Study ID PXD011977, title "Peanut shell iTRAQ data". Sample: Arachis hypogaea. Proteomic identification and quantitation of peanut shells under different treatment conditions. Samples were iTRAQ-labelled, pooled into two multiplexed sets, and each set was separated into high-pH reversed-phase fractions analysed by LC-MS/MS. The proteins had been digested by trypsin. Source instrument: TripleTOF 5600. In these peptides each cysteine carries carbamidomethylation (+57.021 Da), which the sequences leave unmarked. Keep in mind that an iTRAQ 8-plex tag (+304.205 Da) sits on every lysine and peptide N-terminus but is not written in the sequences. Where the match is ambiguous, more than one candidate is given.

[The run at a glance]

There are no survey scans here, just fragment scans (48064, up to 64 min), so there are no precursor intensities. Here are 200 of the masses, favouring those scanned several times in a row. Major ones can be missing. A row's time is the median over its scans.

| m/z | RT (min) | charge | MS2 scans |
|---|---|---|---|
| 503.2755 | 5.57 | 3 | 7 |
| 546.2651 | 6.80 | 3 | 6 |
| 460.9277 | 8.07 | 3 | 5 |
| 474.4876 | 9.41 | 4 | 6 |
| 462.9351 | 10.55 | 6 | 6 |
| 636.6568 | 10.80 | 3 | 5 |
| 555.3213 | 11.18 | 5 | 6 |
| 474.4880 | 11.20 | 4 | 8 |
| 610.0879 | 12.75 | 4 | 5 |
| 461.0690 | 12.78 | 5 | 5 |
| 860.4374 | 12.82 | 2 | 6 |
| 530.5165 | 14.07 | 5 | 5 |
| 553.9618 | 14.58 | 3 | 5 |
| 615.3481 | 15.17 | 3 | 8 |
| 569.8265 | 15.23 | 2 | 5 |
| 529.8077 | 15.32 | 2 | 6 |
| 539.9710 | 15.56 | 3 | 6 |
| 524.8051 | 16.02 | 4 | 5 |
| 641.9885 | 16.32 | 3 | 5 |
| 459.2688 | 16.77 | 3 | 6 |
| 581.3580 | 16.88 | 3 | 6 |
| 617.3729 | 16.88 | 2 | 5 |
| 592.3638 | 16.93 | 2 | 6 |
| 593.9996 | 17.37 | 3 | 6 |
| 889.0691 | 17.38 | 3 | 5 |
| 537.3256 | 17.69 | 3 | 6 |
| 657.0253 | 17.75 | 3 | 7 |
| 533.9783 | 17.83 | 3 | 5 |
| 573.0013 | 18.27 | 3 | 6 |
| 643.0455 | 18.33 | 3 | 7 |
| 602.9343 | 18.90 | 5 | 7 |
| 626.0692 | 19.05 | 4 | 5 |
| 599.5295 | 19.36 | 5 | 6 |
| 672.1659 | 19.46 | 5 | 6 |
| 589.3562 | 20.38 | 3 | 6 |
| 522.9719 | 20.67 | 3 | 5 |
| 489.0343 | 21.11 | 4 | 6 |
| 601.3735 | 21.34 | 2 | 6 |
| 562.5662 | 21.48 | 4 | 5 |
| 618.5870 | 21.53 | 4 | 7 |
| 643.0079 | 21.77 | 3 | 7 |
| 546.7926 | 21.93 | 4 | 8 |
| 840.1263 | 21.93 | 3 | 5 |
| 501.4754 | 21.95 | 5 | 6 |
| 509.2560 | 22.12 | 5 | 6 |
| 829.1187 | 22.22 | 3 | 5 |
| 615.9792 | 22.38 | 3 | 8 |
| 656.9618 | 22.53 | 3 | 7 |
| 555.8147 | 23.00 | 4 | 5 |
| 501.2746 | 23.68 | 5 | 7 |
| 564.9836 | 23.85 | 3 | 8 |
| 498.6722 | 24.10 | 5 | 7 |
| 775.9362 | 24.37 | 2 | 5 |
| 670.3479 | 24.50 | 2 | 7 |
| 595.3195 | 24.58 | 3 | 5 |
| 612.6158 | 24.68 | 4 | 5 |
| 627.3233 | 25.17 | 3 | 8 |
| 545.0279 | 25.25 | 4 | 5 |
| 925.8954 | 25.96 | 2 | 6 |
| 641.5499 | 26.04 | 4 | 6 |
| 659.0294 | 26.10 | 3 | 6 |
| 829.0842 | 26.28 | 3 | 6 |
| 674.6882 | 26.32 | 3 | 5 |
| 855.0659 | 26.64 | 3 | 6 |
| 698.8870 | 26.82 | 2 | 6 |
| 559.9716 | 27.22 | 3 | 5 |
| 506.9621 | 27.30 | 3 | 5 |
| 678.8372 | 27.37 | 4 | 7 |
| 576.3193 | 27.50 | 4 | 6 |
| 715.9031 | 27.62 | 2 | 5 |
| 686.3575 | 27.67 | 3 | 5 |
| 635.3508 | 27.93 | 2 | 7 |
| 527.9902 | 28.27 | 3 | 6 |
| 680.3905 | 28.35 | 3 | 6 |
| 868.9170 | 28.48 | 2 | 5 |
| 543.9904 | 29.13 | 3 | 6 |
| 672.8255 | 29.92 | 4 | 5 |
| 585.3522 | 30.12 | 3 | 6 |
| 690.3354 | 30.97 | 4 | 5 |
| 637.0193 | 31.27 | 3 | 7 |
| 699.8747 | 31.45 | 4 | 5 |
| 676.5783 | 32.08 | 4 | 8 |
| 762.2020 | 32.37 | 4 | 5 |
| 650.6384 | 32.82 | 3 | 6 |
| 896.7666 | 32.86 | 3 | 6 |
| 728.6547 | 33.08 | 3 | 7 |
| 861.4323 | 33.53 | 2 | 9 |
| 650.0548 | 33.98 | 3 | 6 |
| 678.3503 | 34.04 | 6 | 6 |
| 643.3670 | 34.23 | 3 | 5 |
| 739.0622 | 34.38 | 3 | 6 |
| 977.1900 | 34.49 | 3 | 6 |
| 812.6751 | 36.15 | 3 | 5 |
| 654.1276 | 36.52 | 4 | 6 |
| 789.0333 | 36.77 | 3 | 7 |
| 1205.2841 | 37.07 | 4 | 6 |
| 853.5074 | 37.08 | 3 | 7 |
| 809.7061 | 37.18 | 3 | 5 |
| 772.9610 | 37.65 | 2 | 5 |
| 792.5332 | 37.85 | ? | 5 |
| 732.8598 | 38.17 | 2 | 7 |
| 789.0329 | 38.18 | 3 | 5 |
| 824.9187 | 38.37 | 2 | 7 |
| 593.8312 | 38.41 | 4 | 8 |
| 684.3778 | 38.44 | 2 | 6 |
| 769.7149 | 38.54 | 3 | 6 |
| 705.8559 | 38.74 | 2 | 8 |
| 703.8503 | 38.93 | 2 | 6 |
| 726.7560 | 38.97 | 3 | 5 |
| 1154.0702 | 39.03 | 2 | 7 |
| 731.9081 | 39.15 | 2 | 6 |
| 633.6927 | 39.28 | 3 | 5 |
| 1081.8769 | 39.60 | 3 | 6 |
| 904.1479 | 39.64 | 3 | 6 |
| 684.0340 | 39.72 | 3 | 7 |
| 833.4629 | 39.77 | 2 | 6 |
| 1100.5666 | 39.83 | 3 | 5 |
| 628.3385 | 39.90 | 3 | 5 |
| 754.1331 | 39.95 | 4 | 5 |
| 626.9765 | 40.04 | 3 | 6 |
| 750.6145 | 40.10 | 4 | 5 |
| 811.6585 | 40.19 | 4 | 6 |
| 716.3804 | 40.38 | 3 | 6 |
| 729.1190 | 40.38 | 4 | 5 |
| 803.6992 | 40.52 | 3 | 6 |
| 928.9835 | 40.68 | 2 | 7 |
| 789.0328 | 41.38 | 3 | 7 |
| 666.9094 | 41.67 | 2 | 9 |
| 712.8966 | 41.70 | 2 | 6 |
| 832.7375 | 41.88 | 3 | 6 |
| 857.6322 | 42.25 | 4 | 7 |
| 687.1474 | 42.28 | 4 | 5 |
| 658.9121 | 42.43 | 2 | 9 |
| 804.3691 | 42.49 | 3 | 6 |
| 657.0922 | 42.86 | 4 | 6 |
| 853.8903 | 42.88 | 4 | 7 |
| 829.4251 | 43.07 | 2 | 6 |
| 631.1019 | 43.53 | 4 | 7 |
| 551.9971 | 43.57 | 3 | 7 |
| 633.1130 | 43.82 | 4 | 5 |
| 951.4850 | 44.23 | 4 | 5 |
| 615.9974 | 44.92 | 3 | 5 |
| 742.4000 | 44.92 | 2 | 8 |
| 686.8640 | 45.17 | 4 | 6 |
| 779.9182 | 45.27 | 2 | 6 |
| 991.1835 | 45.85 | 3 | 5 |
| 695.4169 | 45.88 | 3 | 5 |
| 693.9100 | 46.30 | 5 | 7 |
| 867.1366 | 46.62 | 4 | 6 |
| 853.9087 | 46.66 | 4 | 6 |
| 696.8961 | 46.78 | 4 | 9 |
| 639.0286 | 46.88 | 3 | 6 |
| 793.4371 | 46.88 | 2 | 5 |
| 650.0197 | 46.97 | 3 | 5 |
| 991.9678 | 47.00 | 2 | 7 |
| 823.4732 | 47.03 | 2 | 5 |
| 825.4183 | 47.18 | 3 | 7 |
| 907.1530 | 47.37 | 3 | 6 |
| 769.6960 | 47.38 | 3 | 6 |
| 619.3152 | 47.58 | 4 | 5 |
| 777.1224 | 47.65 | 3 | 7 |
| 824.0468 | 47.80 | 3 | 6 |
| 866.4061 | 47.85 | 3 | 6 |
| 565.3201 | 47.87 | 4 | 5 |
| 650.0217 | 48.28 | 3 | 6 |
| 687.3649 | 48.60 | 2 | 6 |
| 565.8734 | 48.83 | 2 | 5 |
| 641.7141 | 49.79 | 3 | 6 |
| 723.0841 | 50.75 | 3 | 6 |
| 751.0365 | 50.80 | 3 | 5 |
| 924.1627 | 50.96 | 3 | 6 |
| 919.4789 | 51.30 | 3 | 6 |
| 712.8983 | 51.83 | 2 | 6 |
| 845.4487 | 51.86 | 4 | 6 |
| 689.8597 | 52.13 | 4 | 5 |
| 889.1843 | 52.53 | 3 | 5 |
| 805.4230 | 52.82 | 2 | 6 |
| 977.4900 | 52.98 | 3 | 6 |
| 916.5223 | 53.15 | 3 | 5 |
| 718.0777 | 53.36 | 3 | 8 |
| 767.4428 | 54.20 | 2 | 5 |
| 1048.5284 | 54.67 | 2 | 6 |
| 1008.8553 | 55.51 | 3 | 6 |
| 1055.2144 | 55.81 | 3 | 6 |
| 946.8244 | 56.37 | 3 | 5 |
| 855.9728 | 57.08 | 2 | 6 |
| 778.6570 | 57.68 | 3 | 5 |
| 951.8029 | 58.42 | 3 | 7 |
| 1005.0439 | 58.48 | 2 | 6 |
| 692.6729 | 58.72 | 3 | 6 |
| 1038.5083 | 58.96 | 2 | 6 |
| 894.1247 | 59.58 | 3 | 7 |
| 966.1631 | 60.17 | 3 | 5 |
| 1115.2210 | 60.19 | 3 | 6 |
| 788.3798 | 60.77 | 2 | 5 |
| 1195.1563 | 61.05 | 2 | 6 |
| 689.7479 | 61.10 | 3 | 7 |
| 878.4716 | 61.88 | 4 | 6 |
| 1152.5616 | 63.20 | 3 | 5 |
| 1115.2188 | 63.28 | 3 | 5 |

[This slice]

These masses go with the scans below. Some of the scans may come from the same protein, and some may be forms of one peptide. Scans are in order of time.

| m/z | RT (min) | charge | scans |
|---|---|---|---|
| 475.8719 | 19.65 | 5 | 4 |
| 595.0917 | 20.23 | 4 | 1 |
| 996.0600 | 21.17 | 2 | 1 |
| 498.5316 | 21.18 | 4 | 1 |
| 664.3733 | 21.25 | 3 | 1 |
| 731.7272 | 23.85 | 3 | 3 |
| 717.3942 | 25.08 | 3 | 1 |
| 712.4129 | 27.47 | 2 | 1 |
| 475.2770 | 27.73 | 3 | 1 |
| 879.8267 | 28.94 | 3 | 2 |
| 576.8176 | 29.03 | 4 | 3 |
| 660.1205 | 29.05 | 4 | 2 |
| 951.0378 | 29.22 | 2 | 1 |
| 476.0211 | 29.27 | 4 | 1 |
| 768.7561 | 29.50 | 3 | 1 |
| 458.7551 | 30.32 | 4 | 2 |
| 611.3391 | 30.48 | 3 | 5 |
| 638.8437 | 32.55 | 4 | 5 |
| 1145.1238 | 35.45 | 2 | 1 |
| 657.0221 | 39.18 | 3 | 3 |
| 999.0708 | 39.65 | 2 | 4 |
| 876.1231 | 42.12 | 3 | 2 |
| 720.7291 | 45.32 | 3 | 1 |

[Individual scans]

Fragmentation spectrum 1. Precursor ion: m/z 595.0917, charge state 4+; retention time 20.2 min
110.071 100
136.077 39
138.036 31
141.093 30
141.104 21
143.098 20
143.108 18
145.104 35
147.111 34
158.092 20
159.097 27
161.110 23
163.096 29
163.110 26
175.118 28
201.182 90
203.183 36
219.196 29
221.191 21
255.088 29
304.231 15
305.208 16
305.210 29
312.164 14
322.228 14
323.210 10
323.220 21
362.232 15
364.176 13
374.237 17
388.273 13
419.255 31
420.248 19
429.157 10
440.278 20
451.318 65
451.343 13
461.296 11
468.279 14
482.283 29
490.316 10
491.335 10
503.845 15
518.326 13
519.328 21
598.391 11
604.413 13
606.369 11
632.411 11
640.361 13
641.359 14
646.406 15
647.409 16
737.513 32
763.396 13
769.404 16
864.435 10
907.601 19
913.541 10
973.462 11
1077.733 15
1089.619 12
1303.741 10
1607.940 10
What each peak is: 110.071 -> H immonium, 158.092 -> y1-NH3, 175.118 -> y1, 312.164 -> y6-NH3++, 482.283 -> y4, 503.845 -> b4++, 640.361 -> y6, 641.359 -> y6 13C, 646.406 -> b7++, 737.513 -> b1, 763.396 -> y15++, 769.404 -> y7, 907.601 -> b3, 1077.733 -> b5
Best hit: KIGVAVDLSDESAHAVR isolated at M+2 [99%]

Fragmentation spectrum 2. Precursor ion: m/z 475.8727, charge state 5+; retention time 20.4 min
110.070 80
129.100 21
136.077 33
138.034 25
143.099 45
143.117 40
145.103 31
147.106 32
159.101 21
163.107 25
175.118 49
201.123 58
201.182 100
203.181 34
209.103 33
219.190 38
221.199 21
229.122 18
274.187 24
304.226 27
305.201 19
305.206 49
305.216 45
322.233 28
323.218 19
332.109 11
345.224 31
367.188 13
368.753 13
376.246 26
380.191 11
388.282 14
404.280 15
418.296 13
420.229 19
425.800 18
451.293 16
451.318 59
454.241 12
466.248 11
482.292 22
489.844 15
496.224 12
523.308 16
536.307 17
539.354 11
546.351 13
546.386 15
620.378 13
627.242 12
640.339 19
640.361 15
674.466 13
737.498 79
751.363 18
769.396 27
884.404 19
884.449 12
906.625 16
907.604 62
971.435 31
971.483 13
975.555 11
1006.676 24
What each peak is: 110.070 -> H immonium, 175.118 -> y1, 274.187 -> y2, 332.109 -> int SDE, 345.224 -> y3, 425.800 -> b2++, 482.292 -> y4, 640.361 -> y6, 769.396 -> y7, 907.604 -> b3, 1006.676 -> b4
Best hit: KIGVAVDLSDESAHAVR [85%]

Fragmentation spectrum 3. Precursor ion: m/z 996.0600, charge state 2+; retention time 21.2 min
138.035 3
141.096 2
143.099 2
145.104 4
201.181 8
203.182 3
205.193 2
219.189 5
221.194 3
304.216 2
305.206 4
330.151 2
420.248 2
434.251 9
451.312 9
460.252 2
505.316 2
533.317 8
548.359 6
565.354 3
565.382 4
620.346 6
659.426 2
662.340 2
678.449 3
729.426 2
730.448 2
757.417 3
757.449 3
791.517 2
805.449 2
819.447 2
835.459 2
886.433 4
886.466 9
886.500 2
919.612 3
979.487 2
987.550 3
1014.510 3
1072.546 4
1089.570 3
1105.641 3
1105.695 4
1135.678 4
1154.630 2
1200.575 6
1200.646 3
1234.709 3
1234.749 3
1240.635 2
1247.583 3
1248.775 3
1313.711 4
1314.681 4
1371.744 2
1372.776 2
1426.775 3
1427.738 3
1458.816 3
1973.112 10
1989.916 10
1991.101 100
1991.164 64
What each peak is: 434.251 -> b1, 451.312 -> y1, 505.316 -> a2, 533.317 -> b2, 565.354 -> y2, 620.346 -> b3, 678.449 -> y3, 757.417 -> b4, 791.517 -> y4, 886.466 -> b5, 987.550 -> p-NH3++, 1072.546 -> b6, 1105.641 -> y6, 1200.575 -> b7, 1234.709 -> y7, 1371.744 -> y8, 1426.775 -> b9, 1458.816 -> y9, 1991.101 -> p
Best hit: EVSHEWQLINK [99%]

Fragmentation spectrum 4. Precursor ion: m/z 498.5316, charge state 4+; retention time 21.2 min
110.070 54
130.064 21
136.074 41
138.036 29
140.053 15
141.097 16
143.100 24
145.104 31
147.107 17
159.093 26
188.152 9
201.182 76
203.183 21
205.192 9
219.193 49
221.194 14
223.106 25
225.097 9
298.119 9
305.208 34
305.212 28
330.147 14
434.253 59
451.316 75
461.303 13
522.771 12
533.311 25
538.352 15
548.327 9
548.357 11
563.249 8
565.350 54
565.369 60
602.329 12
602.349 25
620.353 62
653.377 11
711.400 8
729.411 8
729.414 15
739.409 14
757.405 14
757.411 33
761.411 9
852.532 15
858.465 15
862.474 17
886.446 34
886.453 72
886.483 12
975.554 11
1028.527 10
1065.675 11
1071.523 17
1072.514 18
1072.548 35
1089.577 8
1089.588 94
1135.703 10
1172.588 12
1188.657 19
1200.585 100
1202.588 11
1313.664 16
The same neutral mass as scan 3, at another charge and at about the same time. The peaks in common include that scan's b1, b3, b4, b5, b7 and y1.
What each peak is: 110.070 -> H immonium, 159.093 -> W immonium, 305.212 -> whole tag, 434.253 -> b1, 451.316 -> y1, 548.327 -> y2-NH3, 620.353 -> b3, 729.414 -> a4, 757.411 -> b4, 858.465 -> a5, 886.453 -> b5, 1172.588 -> a7, 1200.585 -> b7, 1313.664 -> b8
Best hit: EVSHEWQLINK [99%]

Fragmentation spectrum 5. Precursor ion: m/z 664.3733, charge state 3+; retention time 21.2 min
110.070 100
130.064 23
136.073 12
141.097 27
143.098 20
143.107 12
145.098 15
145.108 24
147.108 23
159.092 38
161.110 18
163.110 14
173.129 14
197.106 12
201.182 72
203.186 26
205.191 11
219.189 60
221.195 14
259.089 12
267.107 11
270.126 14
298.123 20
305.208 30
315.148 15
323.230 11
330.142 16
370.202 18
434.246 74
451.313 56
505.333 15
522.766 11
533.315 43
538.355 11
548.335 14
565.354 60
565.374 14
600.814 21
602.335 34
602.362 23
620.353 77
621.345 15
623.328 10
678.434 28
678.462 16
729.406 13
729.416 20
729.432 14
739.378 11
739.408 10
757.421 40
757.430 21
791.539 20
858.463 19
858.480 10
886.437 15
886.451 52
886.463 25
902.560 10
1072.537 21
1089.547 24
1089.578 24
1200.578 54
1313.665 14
Same neutral mass as scan 4, at another charge and at about the same time. The peaks in common include that scan's b1, b3, b4, b5, b7, b8 and y1.
What each peak is: 110.070 -> H immonium, 159.092 -> W immonium, 267.107 -> int HE, 305.208 -> whole tag, 370.202 -> b4-H2O++, 434.246 -> b1, 451.313 -> y1, 505.333 -> a2, 533.315 -> b2, 548.335 -> y2-NH3, 565.354 -> y2, 602.335 -> b3-H2O, 620.353 -> b3, 678.434 -> y3, 729.416 -> a4, 739.408 -> b4-H2O, 757.421 -> b4, 791.539 -> y4, 886.463 -> b5, 902.560 -> y5-NH3, 1072.537 -> b6, 1200.578 -> b7, 1313.665 -> b8
Best hit: EVSHEWQLINK [99%]

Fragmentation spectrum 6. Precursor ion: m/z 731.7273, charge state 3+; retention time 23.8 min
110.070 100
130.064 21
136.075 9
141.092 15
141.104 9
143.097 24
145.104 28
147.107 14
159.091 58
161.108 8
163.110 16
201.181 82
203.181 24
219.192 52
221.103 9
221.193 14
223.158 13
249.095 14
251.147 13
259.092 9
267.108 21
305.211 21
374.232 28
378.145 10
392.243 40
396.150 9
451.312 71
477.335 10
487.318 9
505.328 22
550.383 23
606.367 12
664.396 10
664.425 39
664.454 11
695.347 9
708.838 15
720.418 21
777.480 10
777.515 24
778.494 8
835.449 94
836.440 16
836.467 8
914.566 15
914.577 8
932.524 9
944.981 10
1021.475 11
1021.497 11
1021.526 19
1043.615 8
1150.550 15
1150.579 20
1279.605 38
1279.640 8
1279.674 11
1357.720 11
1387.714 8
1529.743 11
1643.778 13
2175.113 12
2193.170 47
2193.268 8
What each peak is: 110.070 -> H immonium, 159.091 -> W immonium, 249.095 -> int EH-H2O, 251.147 -> int HL, 259.092 -> int EE, 267.108 -> int EH, 305.211 -> whole tag, 392.243 -> b1, 396.150 -> int EEH, 451.312 -> y1, 477.335 -> a2, 487.318 -> b2-H2O, 505.328 -> b2, 550.383 -> y2, 606.367 -> b3, 664.425 -> y3, 708.838 -> b9++, 720.418 -> b4, 777.515 -> y4, 835.449 -> b5, 914.577 -> y5, 1021.526 -> b6, 1043.615 -> y6, 1150.579 -> b7, 1279.605 -> b8, 1529.743 -> b10, 1643.778 -> b11, 2193.170 -> p
Best hit: SLTNDWEEHLNVK [99%]

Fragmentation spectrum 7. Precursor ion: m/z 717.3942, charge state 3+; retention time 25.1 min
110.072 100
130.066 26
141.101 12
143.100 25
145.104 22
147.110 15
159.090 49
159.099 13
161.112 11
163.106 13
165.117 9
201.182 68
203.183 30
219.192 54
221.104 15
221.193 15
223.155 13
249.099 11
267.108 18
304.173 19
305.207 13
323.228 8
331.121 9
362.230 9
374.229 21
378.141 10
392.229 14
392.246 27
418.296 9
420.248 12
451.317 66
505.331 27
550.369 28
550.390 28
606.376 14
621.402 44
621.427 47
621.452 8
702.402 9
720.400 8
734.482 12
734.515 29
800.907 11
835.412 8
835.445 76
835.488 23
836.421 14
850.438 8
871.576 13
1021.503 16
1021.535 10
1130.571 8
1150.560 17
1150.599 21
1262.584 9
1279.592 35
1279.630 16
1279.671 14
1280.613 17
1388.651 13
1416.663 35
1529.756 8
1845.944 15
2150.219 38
What each peak is: 110.072 -> H immonium, 159.090 -> W immonium, 249.099 -> int EH-H2O, 267.108 -> int EH, 392.246 -> b1, 451.317 -> y1, 505.331 -> b2, 550.390 -> y2, 606.376 -> b3, 621.427 -> y3, 702.402 -> b4-H2O, 734.515 -> y4, 800.907 -> b11++, 835.445 -> b5, 850.438 -> b12++, 871.576 -> y5, 1021.535 -> b6, 1150.560 -> b7, 1262.584 -> b8-NH3, 1279.592 -> b8, 1416.663 -> b9, 1529.756 -> b10
Best hit: SLTNDWEEHLAVK [99%]

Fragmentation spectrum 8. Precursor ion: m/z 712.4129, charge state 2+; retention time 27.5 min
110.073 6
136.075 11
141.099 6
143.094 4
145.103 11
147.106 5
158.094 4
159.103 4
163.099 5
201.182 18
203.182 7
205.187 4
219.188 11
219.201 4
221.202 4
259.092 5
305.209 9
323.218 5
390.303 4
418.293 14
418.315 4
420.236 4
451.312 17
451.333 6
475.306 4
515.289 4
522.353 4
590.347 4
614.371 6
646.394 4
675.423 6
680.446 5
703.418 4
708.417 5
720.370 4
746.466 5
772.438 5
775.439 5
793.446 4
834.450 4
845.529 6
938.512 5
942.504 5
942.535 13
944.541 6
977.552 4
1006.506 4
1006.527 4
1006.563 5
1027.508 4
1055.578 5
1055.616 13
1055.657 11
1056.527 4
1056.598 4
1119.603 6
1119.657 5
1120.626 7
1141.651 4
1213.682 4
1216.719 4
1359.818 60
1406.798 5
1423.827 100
What each peak is: 305.209 -> whole tag, 390.303 -> a1, 418.293 -> b1, 515.289 -> y5-CH4SO, 675.423 -> b4, 746.466 -> b5, 845.529 -> b6, 942.535 -> y10-CH4SO, 1006.527 -> y10
Best hit: LGLSAVIM(ox)GSR [90%]

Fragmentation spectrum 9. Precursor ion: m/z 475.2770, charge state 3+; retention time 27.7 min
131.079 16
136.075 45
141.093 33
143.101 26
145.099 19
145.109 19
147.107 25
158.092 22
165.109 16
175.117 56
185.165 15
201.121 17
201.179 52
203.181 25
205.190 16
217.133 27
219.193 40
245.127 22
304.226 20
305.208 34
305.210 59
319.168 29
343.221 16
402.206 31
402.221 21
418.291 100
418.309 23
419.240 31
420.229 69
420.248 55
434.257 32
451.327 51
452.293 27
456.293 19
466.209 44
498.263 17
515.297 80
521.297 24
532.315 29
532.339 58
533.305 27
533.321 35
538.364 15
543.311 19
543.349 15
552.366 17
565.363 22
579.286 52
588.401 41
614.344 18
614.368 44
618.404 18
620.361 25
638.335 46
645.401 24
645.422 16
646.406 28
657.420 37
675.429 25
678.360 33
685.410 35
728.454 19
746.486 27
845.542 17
Same neutral mass as scan 8, at another charge and at about the same time. Shared peaks include that scan's b1, b4 and b6.
What each peak is: 158.092 -> y1-NH3, 175.117 -> y1, 245.127 -> y2-NH3, 305.210 -> whole tag, 319.168 -> y3, 402.206 -> y4-CH4SO, 418.291 -> b1, 466.209 -> y4, 579.286 -> y5, 588.401 -> b3, 657.420 -> b4-H2O, 675.429 -> b4, 678.360 -> y6, 728.454 -> b5-H2O, 845.542 -> b6
Best hit: LGLSAVIM(ox)GSR [99%]

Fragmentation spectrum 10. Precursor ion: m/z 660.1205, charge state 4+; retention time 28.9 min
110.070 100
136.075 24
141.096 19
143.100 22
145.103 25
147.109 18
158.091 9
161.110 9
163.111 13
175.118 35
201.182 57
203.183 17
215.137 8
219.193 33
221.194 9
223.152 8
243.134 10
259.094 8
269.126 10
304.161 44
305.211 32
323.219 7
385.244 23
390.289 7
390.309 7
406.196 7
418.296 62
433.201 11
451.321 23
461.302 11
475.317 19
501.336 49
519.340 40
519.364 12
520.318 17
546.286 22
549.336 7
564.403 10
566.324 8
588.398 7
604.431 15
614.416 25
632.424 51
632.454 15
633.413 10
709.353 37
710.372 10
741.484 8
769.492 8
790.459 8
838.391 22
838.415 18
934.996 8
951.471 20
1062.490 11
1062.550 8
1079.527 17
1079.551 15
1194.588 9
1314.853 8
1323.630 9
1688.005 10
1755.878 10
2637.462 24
What each peak is: 110.070 -> H immonium, 136.075 -> Y immonium, 158.091 -> y1-NH3, 175.118 -> y1, 215.137 -> int TL, 243.134 -> int LE, 304.161 -> y2, 305.211 -> whole tag, 385.244 -> b4++, 390.309 -> a1, 406.196 -> int LEY, 418.296 -> b1, 433.201 -> y3, 501.336 -> b2-H2O, 519.340 -> b2, 520.318 -> b8+++, 546.286 -> y4, 604.431 -> a3, 614.416 -> b3-H2O, 632.424 -> b3, 709.353 -> y5, 741.484 -> a4, 769.492 -> b4, 790.459 -> int LKED, 838.391 -> y6, 934.996 -> y12++, 951.471 -> y7, 1062.490 -> y8-NH3, 1079.527 -> y8, 1314.853 -> b6, 1755.878 -> y11, 2637.462 -> p
Best hit: ITLHLKEDQLEYLEER [99%]

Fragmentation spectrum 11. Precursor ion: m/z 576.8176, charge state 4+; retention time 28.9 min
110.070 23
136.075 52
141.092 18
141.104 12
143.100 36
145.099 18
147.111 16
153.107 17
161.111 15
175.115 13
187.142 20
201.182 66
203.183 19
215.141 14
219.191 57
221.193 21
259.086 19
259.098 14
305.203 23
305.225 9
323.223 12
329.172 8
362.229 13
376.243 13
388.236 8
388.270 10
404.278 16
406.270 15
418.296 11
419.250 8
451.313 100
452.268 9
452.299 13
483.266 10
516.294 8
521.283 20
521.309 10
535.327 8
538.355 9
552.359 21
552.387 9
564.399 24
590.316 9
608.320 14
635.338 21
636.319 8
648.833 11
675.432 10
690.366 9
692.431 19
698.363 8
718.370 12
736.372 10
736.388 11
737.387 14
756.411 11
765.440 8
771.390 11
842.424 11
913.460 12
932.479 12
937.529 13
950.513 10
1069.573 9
What each peak is: 451.313 -> y1, 521.283 -> b2, 535.327 -> y2-NH3, 552.359 -> y2, 635.338 -> b3, 718.370 -> b4-H2O, 736.372 -> b4, 756.411 -> y4, 932.479 -> b6-H2O, 950.513 -> b6
Best hit: TN(deam)NTLTIIDSGIGM(ox)TK [65%]

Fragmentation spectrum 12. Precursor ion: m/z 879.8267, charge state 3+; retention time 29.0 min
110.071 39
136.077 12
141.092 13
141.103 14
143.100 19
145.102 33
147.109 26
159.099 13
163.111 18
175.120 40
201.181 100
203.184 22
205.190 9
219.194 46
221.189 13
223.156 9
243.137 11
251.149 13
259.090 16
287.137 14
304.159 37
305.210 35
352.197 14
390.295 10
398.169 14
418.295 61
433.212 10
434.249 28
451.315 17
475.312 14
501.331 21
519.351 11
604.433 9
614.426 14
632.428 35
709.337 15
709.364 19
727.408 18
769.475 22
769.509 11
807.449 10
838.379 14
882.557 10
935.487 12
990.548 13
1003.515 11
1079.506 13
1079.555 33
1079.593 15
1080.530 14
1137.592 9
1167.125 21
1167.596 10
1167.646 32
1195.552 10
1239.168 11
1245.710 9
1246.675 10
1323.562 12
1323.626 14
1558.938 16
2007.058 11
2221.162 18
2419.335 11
The same neutral mass as scan 10, at another charge and at about the same time. The peaks in common include scan 10's b2, b3, b4, y1, y2, y3, y5 and y6.
What each peak is: 110.071 -> H immonium, 136.077 -> Y immonium, 175.120 -> y1, 287.137 -> y2-NH3, 304.159 -> y2, 305.210 -> whole tag, 352.197 -> int TLH, 390.295 -> a1, 418.295 -> b1, 433.212 -> y3, 501.331 -> b2-H2O, 519.351 -> b2, 604.433 -> a3, 614.426 -> b3-H2O, 632.428 -> b3, 709.364 -> y5, 769.475 -> b4, 838.379 -> y6, 882.557 -> b5, 1003.515 -> y13++, 1079.555 -> y8, 1167.646 -> b14++, 1323.626 -> y10, 1558.938 -> b8
Best hit: ITLHLKEDQLEYLEER [99%]

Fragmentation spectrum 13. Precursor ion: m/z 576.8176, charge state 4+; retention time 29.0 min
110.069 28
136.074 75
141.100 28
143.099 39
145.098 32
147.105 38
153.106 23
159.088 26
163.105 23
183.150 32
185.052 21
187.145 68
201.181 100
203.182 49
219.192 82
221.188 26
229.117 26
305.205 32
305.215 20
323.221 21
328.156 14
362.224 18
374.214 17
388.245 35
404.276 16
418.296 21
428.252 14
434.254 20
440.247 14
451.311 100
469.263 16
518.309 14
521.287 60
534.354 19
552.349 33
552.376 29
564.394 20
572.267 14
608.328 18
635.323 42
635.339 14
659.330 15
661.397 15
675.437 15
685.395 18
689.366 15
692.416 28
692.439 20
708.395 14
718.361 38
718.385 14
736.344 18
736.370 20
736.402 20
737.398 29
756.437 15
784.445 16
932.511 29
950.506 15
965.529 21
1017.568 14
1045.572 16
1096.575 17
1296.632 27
What each peak is: 451.311 -> y1, 521.287 -> b2, 534.354 -> y2-H2O, 552.376 -> y2, 635.323 -> b3, 718.361 -> b4-H2O, 736.370 -> b4, 756.437 -> y4, 932.511 -> b6-H2O, 950.506 -> b6, 1045.572 -> b7-H2O
Best hit: TN(deam)NTLTIIDSGIGM(ox)TK [70%] or TNN(deam)TLTIIDSGIGM(ox)TK [5%]

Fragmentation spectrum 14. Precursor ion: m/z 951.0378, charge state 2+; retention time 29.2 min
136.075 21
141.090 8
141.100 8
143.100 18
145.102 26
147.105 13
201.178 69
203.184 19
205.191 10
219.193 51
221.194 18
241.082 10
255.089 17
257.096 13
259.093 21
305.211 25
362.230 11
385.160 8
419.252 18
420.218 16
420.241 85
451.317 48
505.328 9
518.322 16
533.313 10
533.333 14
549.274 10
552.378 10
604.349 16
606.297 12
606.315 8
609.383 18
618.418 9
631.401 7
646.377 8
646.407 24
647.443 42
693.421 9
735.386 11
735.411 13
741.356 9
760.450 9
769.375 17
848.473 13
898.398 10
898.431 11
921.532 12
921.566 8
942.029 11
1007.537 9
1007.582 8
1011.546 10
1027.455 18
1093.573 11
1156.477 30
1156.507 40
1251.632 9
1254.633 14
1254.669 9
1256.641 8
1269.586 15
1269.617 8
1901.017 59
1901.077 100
What each peak is: 136.075 -> Y immonium, 305.211 -> whole tag, 362.230 -> b1, 451.317 -> y1, 604.349 -> b3, 647.443 -> y3, 735.411 -> b4, 848.473 -> b5, 942.029 -> p-H2O++, 1011.546 -> b6, 1254.633 -> b8
Best hit: GIEMLYQDPVK [99%]

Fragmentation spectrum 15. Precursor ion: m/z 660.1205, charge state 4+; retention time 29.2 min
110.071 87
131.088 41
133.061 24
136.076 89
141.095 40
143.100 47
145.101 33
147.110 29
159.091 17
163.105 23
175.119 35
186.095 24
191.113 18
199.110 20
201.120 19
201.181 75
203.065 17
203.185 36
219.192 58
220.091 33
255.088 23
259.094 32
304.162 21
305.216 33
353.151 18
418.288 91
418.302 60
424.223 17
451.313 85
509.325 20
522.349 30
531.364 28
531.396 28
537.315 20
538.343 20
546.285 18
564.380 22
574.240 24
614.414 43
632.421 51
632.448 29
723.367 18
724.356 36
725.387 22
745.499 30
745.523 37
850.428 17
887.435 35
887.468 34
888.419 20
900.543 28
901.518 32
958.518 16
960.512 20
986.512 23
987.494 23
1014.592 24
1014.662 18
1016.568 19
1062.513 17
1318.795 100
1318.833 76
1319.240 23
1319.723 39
The same precursor as scan 10 and at about the same time. Recurring here: scan 10's b1, b3, y1, y2 and y4.
What each peak is: 110.071 -> H immonium, 136.076 -> Y immonium, 175.119 -> y1, 304.162 -> y2, 418.302 -> b1, 546.285 -> y4, 614.414 -> b3-H2O, 632.421 -> b3, 900.543 -> b10++, 1062.513 -> y8-NH3, 1319.240 -> p++
Best hit: ITLHLKEDQLEYLEER [90%]

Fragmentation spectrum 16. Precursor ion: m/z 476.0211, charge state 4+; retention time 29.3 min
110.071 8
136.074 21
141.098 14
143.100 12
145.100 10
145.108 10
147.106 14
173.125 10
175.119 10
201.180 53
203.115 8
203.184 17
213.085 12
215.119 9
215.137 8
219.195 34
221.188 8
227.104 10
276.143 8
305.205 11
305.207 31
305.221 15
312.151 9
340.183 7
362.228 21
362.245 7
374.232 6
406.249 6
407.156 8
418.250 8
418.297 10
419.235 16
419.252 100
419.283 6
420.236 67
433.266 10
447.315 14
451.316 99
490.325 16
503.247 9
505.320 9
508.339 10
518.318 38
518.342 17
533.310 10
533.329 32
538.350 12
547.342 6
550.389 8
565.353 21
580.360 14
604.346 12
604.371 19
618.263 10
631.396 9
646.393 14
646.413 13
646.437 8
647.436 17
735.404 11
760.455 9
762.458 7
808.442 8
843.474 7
The same neutral mass as scan 14, in a different charge state and at about the same time. Shared peaks include that scan's b1, b4, y1 and y3.
What each peak is: 136.074 -> Y immonium, 362.228 -> b1, 407.156 -> int YQD, 447.315 -> a2, 451.316 -> y1, 550.389 -> y2, 604.371 -> b3, 647.436 -> y3, 735.404 -> b4, 762.458 -> y4
Best hit: GIEMLYQDPVK [99%]

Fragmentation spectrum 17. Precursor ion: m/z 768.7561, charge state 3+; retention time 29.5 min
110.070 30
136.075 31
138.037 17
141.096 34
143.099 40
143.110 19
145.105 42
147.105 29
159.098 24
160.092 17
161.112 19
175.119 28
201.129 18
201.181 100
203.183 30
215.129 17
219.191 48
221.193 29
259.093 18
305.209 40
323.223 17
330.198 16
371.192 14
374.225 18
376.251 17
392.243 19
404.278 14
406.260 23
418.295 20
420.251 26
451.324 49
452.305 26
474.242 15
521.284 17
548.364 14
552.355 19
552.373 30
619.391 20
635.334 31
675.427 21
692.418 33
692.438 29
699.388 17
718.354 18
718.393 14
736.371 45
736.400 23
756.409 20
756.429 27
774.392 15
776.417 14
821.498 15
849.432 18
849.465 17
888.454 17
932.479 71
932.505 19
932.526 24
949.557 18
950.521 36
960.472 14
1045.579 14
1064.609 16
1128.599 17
What each peak is: 406.260 -> b1, 451.324 -> y1, 521.284 -> b2, 552.373 -> y2, 635.334 -> b3, 699.388 -> y3, 718.354 -> b4-H2O, 736.371 -> b4, 756.429 -> y4, 849.465 -> b5, 932.505 -> b6-H2O, 950.521 -> b6, 1045.579 -> b7-H2O, 1128.599 -> y8
Best hit: TN(deam)NTLTIIDSGIGM(ox)TK [80%] or TNN(deam)TLTIIDSGIGM(ox)TK [15%]

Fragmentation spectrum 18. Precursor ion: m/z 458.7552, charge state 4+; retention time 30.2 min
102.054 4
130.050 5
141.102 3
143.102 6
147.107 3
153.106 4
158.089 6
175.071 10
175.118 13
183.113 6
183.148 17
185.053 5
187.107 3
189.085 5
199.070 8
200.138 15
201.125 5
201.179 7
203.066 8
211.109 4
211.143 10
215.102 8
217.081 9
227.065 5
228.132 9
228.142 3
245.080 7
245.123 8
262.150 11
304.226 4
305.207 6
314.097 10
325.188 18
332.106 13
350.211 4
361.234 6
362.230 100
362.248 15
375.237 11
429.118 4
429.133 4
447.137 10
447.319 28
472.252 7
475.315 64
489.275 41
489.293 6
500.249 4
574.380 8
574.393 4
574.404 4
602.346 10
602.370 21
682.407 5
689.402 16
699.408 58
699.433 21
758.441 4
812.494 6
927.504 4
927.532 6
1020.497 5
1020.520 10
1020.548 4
What each peak is: 102.054 -> E immonium, 158.089 -> y1-NH3, 175.071 -> int DS-CO, 175.118 -> y1, 183.148 -> int LP-CO, 185.053 -> int DS-H2O, 187.107 -> int VD-CO, 189.085 -> int SE-CO, 199.070 -> int SE-H2O, 200.138 -> int LN-CO, 203.066 -> int DS, 211.143 -> int LP, 215.102 -> int VD, 217.081 -> int SE, 228.132 -> int LN, 245.123 -> y2-NH3, 262.150 -> y2, 314.097 -> int DSE-H2O, 325.188 -> int PLN, 332.106 -> int DSE, 350.211 -> y6++, 362.230 -> b1, 375.237 -> y3, 447.319 -> a2, 472.252 -> y4-NH3, 475.315 -> b2, 489.275 -> y4, 574.380 -> b3, 602.370 -> y5, 689.402 -> b4, 699.408 -> y6, 758.441 -> b5-H2O, 812.494 -> y7, 927.532 -> y8, 1020.520 -> b7
Best hit: GIVDSEDLPLNISR [99%]

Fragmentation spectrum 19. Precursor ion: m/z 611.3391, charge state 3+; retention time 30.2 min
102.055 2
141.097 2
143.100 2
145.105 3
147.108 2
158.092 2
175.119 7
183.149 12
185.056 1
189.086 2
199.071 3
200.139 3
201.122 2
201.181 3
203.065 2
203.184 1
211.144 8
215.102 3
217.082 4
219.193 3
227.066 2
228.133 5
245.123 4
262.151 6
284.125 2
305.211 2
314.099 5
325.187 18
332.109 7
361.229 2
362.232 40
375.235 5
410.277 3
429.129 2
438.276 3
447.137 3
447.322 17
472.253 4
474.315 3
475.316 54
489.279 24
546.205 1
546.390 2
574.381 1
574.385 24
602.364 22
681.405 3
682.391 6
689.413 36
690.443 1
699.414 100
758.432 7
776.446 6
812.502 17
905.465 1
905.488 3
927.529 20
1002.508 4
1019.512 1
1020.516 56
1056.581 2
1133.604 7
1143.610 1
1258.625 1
The same neutral mass as scan 18, in a different charge state and at about the same time. The peaks in common include that scan's y1, y2, y3, y4, y5, y6, y7 and y8.
What each peak is: 102.055 -> E immonium, 158.092 -> y1-NH3, 175.119 -> y1, 183.149 -> int LP-CO, 185.056 -> int DS-H2O, 189.086 -> int SE-CO, 199.071 -> int SE-H2O, 200.139 -> int LN-CO, 201.122 -> int IS, 203.065 -> int DS, 211.144 -> int LP, 215.102 -> int VD, 217.082 -> int SE, 228.133 -> int LN, 245.123 -> y2-NH3, 262.151 -> y2, 305.211 -> whole tag, 314.099 -> int DSE-H2O, 325.187 -> int PLN, 332.109 -> int DSE, 362.232 -> b1, 375.235 -> y3, 447.137 -> int DSED, 447.322 -> a2, 472.253 -> y4-NH3, 475.316 -> b2, 489.279 -> y4, 546.390 -> a3, 574.385 -> b3, 602.364 -> y5, 681.405 -> y6-H2O, 682.391 -> y6-NH3, 689.413 -> b4, 699.414 -> y6, 758.432 -> b5-H2O, 776.446 -> b5, 812.502 -> y7, 905.488 -> b6, 927.529 -> y8, 1002.508 -> b7-H2O, 1020.516 -> b7, 1056.581 -> y9, 1133.604 -> b8, 1143.610 -> y10, 1258.625 -> y11
Best hit: GIVDSEDLPLNISR [99%]

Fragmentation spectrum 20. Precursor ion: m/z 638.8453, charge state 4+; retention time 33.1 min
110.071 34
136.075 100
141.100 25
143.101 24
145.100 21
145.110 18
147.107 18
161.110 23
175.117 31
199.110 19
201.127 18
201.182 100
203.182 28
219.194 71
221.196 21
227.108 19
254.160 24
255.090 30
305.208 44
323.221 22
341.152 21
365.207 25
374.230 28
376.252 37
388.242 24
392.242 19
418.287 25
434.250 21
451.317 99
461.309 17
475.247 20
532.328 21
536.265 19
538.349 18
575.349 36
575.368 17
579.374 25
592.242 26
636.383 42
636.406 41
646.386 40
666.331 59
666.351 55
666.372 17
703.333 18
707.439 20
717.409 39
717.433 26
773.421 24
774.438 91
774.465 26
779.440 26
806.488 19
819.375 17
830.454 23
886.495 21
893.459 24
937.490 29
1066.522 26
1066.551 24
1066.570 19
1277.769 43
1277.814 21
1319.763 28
What each peak is: 451.317 -> y1, 666.351 -> b3, 717.409 -> y9++, 773.421 -> y10-NH3++, 779.440 -> b4, 830.454 -> y11++, 893.459 -> b5, 1319.763 -> y8
Best hit: TMEINPENPIMEELRK [90%]

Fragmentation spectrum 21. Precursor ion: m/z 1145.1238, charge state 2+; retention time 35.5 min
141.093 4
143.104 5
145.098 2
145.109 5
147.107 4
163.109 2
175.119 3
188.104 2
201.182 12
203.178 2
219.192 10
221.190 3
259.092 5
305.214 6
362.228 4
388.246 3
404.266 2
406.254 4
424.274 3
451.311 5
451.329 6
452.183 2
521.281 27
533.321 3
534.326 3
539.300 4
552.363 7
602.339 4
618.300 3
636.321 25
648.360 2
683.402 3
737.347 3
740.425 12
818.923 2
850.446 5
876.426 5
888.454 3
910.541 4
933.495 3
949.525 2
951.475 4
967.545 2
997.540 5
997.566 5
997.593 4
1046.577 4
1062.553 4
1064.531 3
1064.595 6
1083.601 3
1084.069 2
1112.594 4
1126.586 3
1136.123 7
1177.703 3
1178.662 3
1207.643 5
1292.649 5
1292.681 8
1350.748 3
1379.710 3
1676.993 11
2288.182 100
What each peak is: 406.254 -> b1, 451.311 -> y1, 521.281 -> b2, 552.363 -> y2, 618.300 -> b3-H2O, 636.321 -> b3, 683.402 -> y3, 737.347 -> b4, 740.425 -> y4, 850.446 -> b5, 910.541 -> y6, 933.495 -> b6-H2O, 951.475 -> b6, 997.566 -> y7, 1046.577 -> b7-H2O, 1064.595 -> b7, 1112.594 -> y8, 1136.123 -> p-H2O++, 1207.643 -> y9-H2O, 1292.681 -> b9, 1379.710 -> b10
Best hit: TN(deam)N(deam)TLTIIDSGIGMTK [99%]

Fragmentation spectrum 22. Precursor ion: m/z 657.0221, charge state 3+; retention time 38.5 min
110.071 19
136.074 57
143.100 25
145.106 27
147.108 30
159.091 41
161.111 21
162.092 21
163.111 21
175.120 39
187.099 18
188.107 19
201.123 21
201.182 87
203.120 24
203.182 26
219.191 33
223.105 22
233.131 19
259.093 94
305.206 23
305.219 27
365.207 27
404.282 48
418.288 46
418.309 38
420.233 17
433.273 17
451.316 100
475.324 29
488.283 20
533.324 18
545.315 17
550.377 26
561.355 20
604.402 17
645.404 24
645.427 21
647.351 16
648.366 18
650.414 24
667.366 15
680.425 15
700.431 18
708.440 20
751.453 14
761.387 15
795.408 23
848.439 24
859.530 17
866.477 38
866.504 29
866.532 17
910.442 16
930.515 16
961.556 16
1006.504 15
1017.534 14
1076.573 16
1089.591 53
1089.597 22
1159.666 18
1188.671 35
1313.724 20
What each peak is: 175.120 -> y1, 305.219 -> whole tag, 418.309 -> b1, 475.324 -> b2, 645.427 -> b4, 795.408 -> y7, 859.530 -> b6, 910.442 -> y8
Best hit: IGVAVDLSDESAYAVR [90%]

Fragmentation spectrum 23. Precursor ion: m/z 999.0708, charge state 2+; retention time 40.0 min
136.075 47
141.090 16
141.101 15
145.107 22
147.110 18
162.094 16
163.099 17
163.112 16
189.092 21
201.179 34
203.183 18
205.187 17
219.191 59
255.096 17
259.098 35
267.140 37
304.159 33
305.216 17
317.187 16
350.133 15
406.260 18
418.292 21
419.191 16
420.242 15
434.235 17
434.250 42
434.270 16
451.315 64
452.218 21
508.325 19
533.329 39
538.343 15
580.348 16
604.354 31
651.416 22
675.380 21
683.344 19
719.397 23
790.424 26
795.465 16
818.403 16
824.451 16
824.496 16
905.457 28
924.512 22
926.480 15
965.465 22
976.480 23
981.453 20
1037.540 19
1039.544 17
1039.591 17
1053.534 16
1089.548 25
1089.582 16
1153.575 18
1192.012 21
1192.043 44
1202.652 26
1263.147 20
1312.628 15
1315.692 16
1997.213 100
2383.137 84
What each peak is: 406.260 -> a1, 434.250 -> b1, 451.315 -> y1, 533.329 -> b2, 538.343 -> y8-NH3++, 604.354 -> b3, 719.397 -> b4, 790.424 -> b5, 905.457 -> b6, 976.480 -> b7, 1089.582 -> b8, 1202.652 -> b9
Best hit: EVADADALISSLGK [99%]

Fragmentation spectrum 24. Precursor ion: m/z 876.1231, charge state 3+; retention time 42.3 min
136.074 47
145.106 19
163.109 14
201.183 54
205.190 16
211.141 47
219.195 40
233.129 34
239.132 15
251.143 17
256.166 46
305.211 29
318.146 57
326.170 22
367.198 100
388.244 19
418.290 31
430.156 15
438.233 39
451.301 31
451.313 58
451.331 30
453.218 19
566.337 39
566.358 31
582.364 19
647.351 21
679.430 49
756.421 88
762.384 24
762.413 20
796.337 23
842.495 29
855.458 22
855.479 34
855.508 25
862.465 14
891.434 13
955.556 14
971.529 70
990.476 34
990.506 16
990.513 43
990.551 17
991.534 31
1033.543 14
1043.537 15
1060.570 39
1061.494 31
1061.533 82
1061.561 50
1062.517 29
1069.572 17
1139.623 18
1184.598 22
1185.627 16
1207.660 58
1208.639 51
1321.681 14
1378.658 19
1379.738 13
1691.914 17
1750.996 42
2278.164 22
What each peak is: none made
Best hit: not identified

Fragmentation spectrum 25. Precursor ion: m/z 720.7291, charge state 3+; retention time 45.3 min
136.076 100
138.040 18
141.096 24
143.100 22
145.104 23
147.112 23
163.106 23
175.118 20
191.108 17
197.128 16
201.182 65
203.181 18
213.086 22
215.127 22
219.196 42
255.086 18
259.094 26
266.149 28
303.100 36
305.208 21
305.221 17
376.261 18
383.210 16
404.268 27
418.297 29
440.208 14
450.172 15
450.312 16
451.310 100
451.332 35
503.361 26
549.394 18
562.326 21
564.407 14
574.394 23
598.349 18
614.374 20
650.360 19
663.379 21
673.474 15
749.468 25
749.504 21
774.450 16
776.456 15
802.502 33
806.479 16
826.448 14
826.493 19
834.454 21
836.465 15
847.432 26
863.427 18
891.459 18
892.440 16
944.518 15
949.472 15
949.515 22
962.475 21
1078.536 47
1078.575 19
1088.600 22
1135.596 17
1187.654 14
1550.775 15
What each peak is: 136.076 -> Y immonium, 451.310 -> y1, 564.407 -> y2, 650.360 -> b3, 749.468 -> y4, 834.454 -> b5, 949.515 -> b6, 1078.536 -> b7
Best hit: MVDAIDEYAVGQLK [98%]

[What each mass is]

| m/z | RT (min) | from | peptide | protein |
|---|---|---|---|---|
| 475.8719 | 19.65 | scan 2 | KIGVAVDLSDESAHAVR | a variant or close relative of UspA domain-containing protein (A0A445DYS8) |
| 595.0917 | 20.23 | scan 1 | KIGVAVDLSDESAHAVR isolated at M+2 | a variant or close relative of UspA domain-containing protein (A0A445DYS8) |
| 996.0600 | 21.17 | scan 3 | EVSHEWQLINK | a variant or close relative of Histidine kinase/HSP90-like ATPase domain-containing protein (A0A445C2X2) |
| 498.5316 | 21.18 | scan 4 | EVSHEWQLINK | a variant or close relative of Histidine kinase/HSP90-like ATPase domain-containing protein (A0A445C2X2) |
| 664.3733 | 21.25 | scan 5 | EVSHEWQLINK | a variant or close relative of Histidine kinase/HSP90-like ATPase domain-containing protein (A0A445C2X2) |
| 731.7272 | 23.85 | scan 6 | SLTNDWEEHLNVK | Histidine kinase/HSP90-like ATPase domain-containing protein (A0A445C2X2) |
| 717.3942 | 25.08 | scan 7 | SLTNDWEEHLAVK | a variant or close relative of Histidine kinase/HSP90-like ATPase domain-containing protein (A0A445C2X2) |
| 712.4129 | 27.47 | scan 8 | LGLSAVIM(ox)GSR | UspA domain-containing protein (A0A445DYS8) |
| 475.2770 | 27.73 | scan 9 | LGLSAVIM(ox)GSR | UspA domain-containing protein (A0A445DYS8) |
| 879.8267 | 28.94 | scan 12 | ITLHLKEDQLEYLEER | Histidine kinase/HSP90-like ATPase domain-containing protein (A0A445C2X2) |
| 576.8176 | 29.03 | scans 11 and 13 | TN(deam)NTLTIIDSGIGM(ox)TK (uncertain) | Histidine kinase/HSP90-like ATPase domain-containing protein (A0A445C2X2), if the peptide is right |
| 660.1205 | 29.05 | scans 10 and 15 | ITLHLKEDQLEYLEER | Histidine kinase/HSP90-like ATPase domain-containing protein (A0A445C2X2) |
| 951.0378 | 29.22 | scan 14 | GIEMLYQDPVK | monodehydroascorbate reductase (NADH) (A0A444ZZ66) |
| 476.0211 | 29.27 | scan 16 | GIEMLYQDPVK | monodehydroascorbate reductase (NADH) (A0A444ZZ66) |
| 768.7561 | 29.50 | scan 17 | TN(deam)NTLTIIDSGIGM(ox)TK (site uncertain) | Histidine kinase/HSP90-like ATPase domain-containing protein (A0A445C2X2) |
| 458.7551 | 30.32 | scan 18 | GIVDSEDLPLNISR | Histidine kinase/HSP90-like ATPase domain-containing protein (A0A445C2X2) |
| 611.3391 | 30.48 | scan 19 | GIVDSEDLPLNISR | Histidine kinase/HSP90-like ATPase domain-containing protein (A0A445C2X2) |
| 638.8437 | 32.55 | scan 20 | TMEINPENPIMEELRK | Histidine kinase/HSP90-like ATPase domain-containing protein (A0A445C2X2) |
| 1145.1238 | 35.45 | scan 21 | TN(deam)N(deam)TLTIIDSGIGMTK | Histidine kinase/HSP90-like ATPase domain-containing protein (A0A445C2X2) |
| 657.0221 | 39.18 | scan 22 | IGVAVDLSDESAYAVR | UspA domain-containing protein (A0A445DYS8) |
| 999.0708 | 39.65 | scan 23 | EVADADALISSLGK | monodehydroascorbate reductase (NADH) (A0A444ZZ66) |
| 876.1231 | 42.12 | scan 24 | unknown | - |
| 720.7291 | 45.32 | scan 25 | MVDAIDEYAVGQLK | Histidine kinase/HSP90-like ATPase domain-containing protein (A0A445C2X2) |

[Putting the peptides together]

- Scans 1, 2, 8, 9 and 22: 3 peptides of UspA domain-containing protein (Ahy_A03g014862, A0A445DYS8) or of its close relatives.
- Scans 3, 4, 5, 6, 7, 10, 12, 15, 17, 18, 19, 20, 21 and 25: 8 peptides of Histidine kinase/HSP90-like ATPase domain-containing protein (Ahy_A07g031110, A0A445C2X2) or of its close relatives. Scans 11 and 13 may belong here too.
- Scans 14, 16 and 23: 2 peptides of monodehydroascorbate reductase (NADH) (Ahy_B03g064228, A0A444ZZ66). These scans cover residues 143-153 and 202-215 of its 497 residues.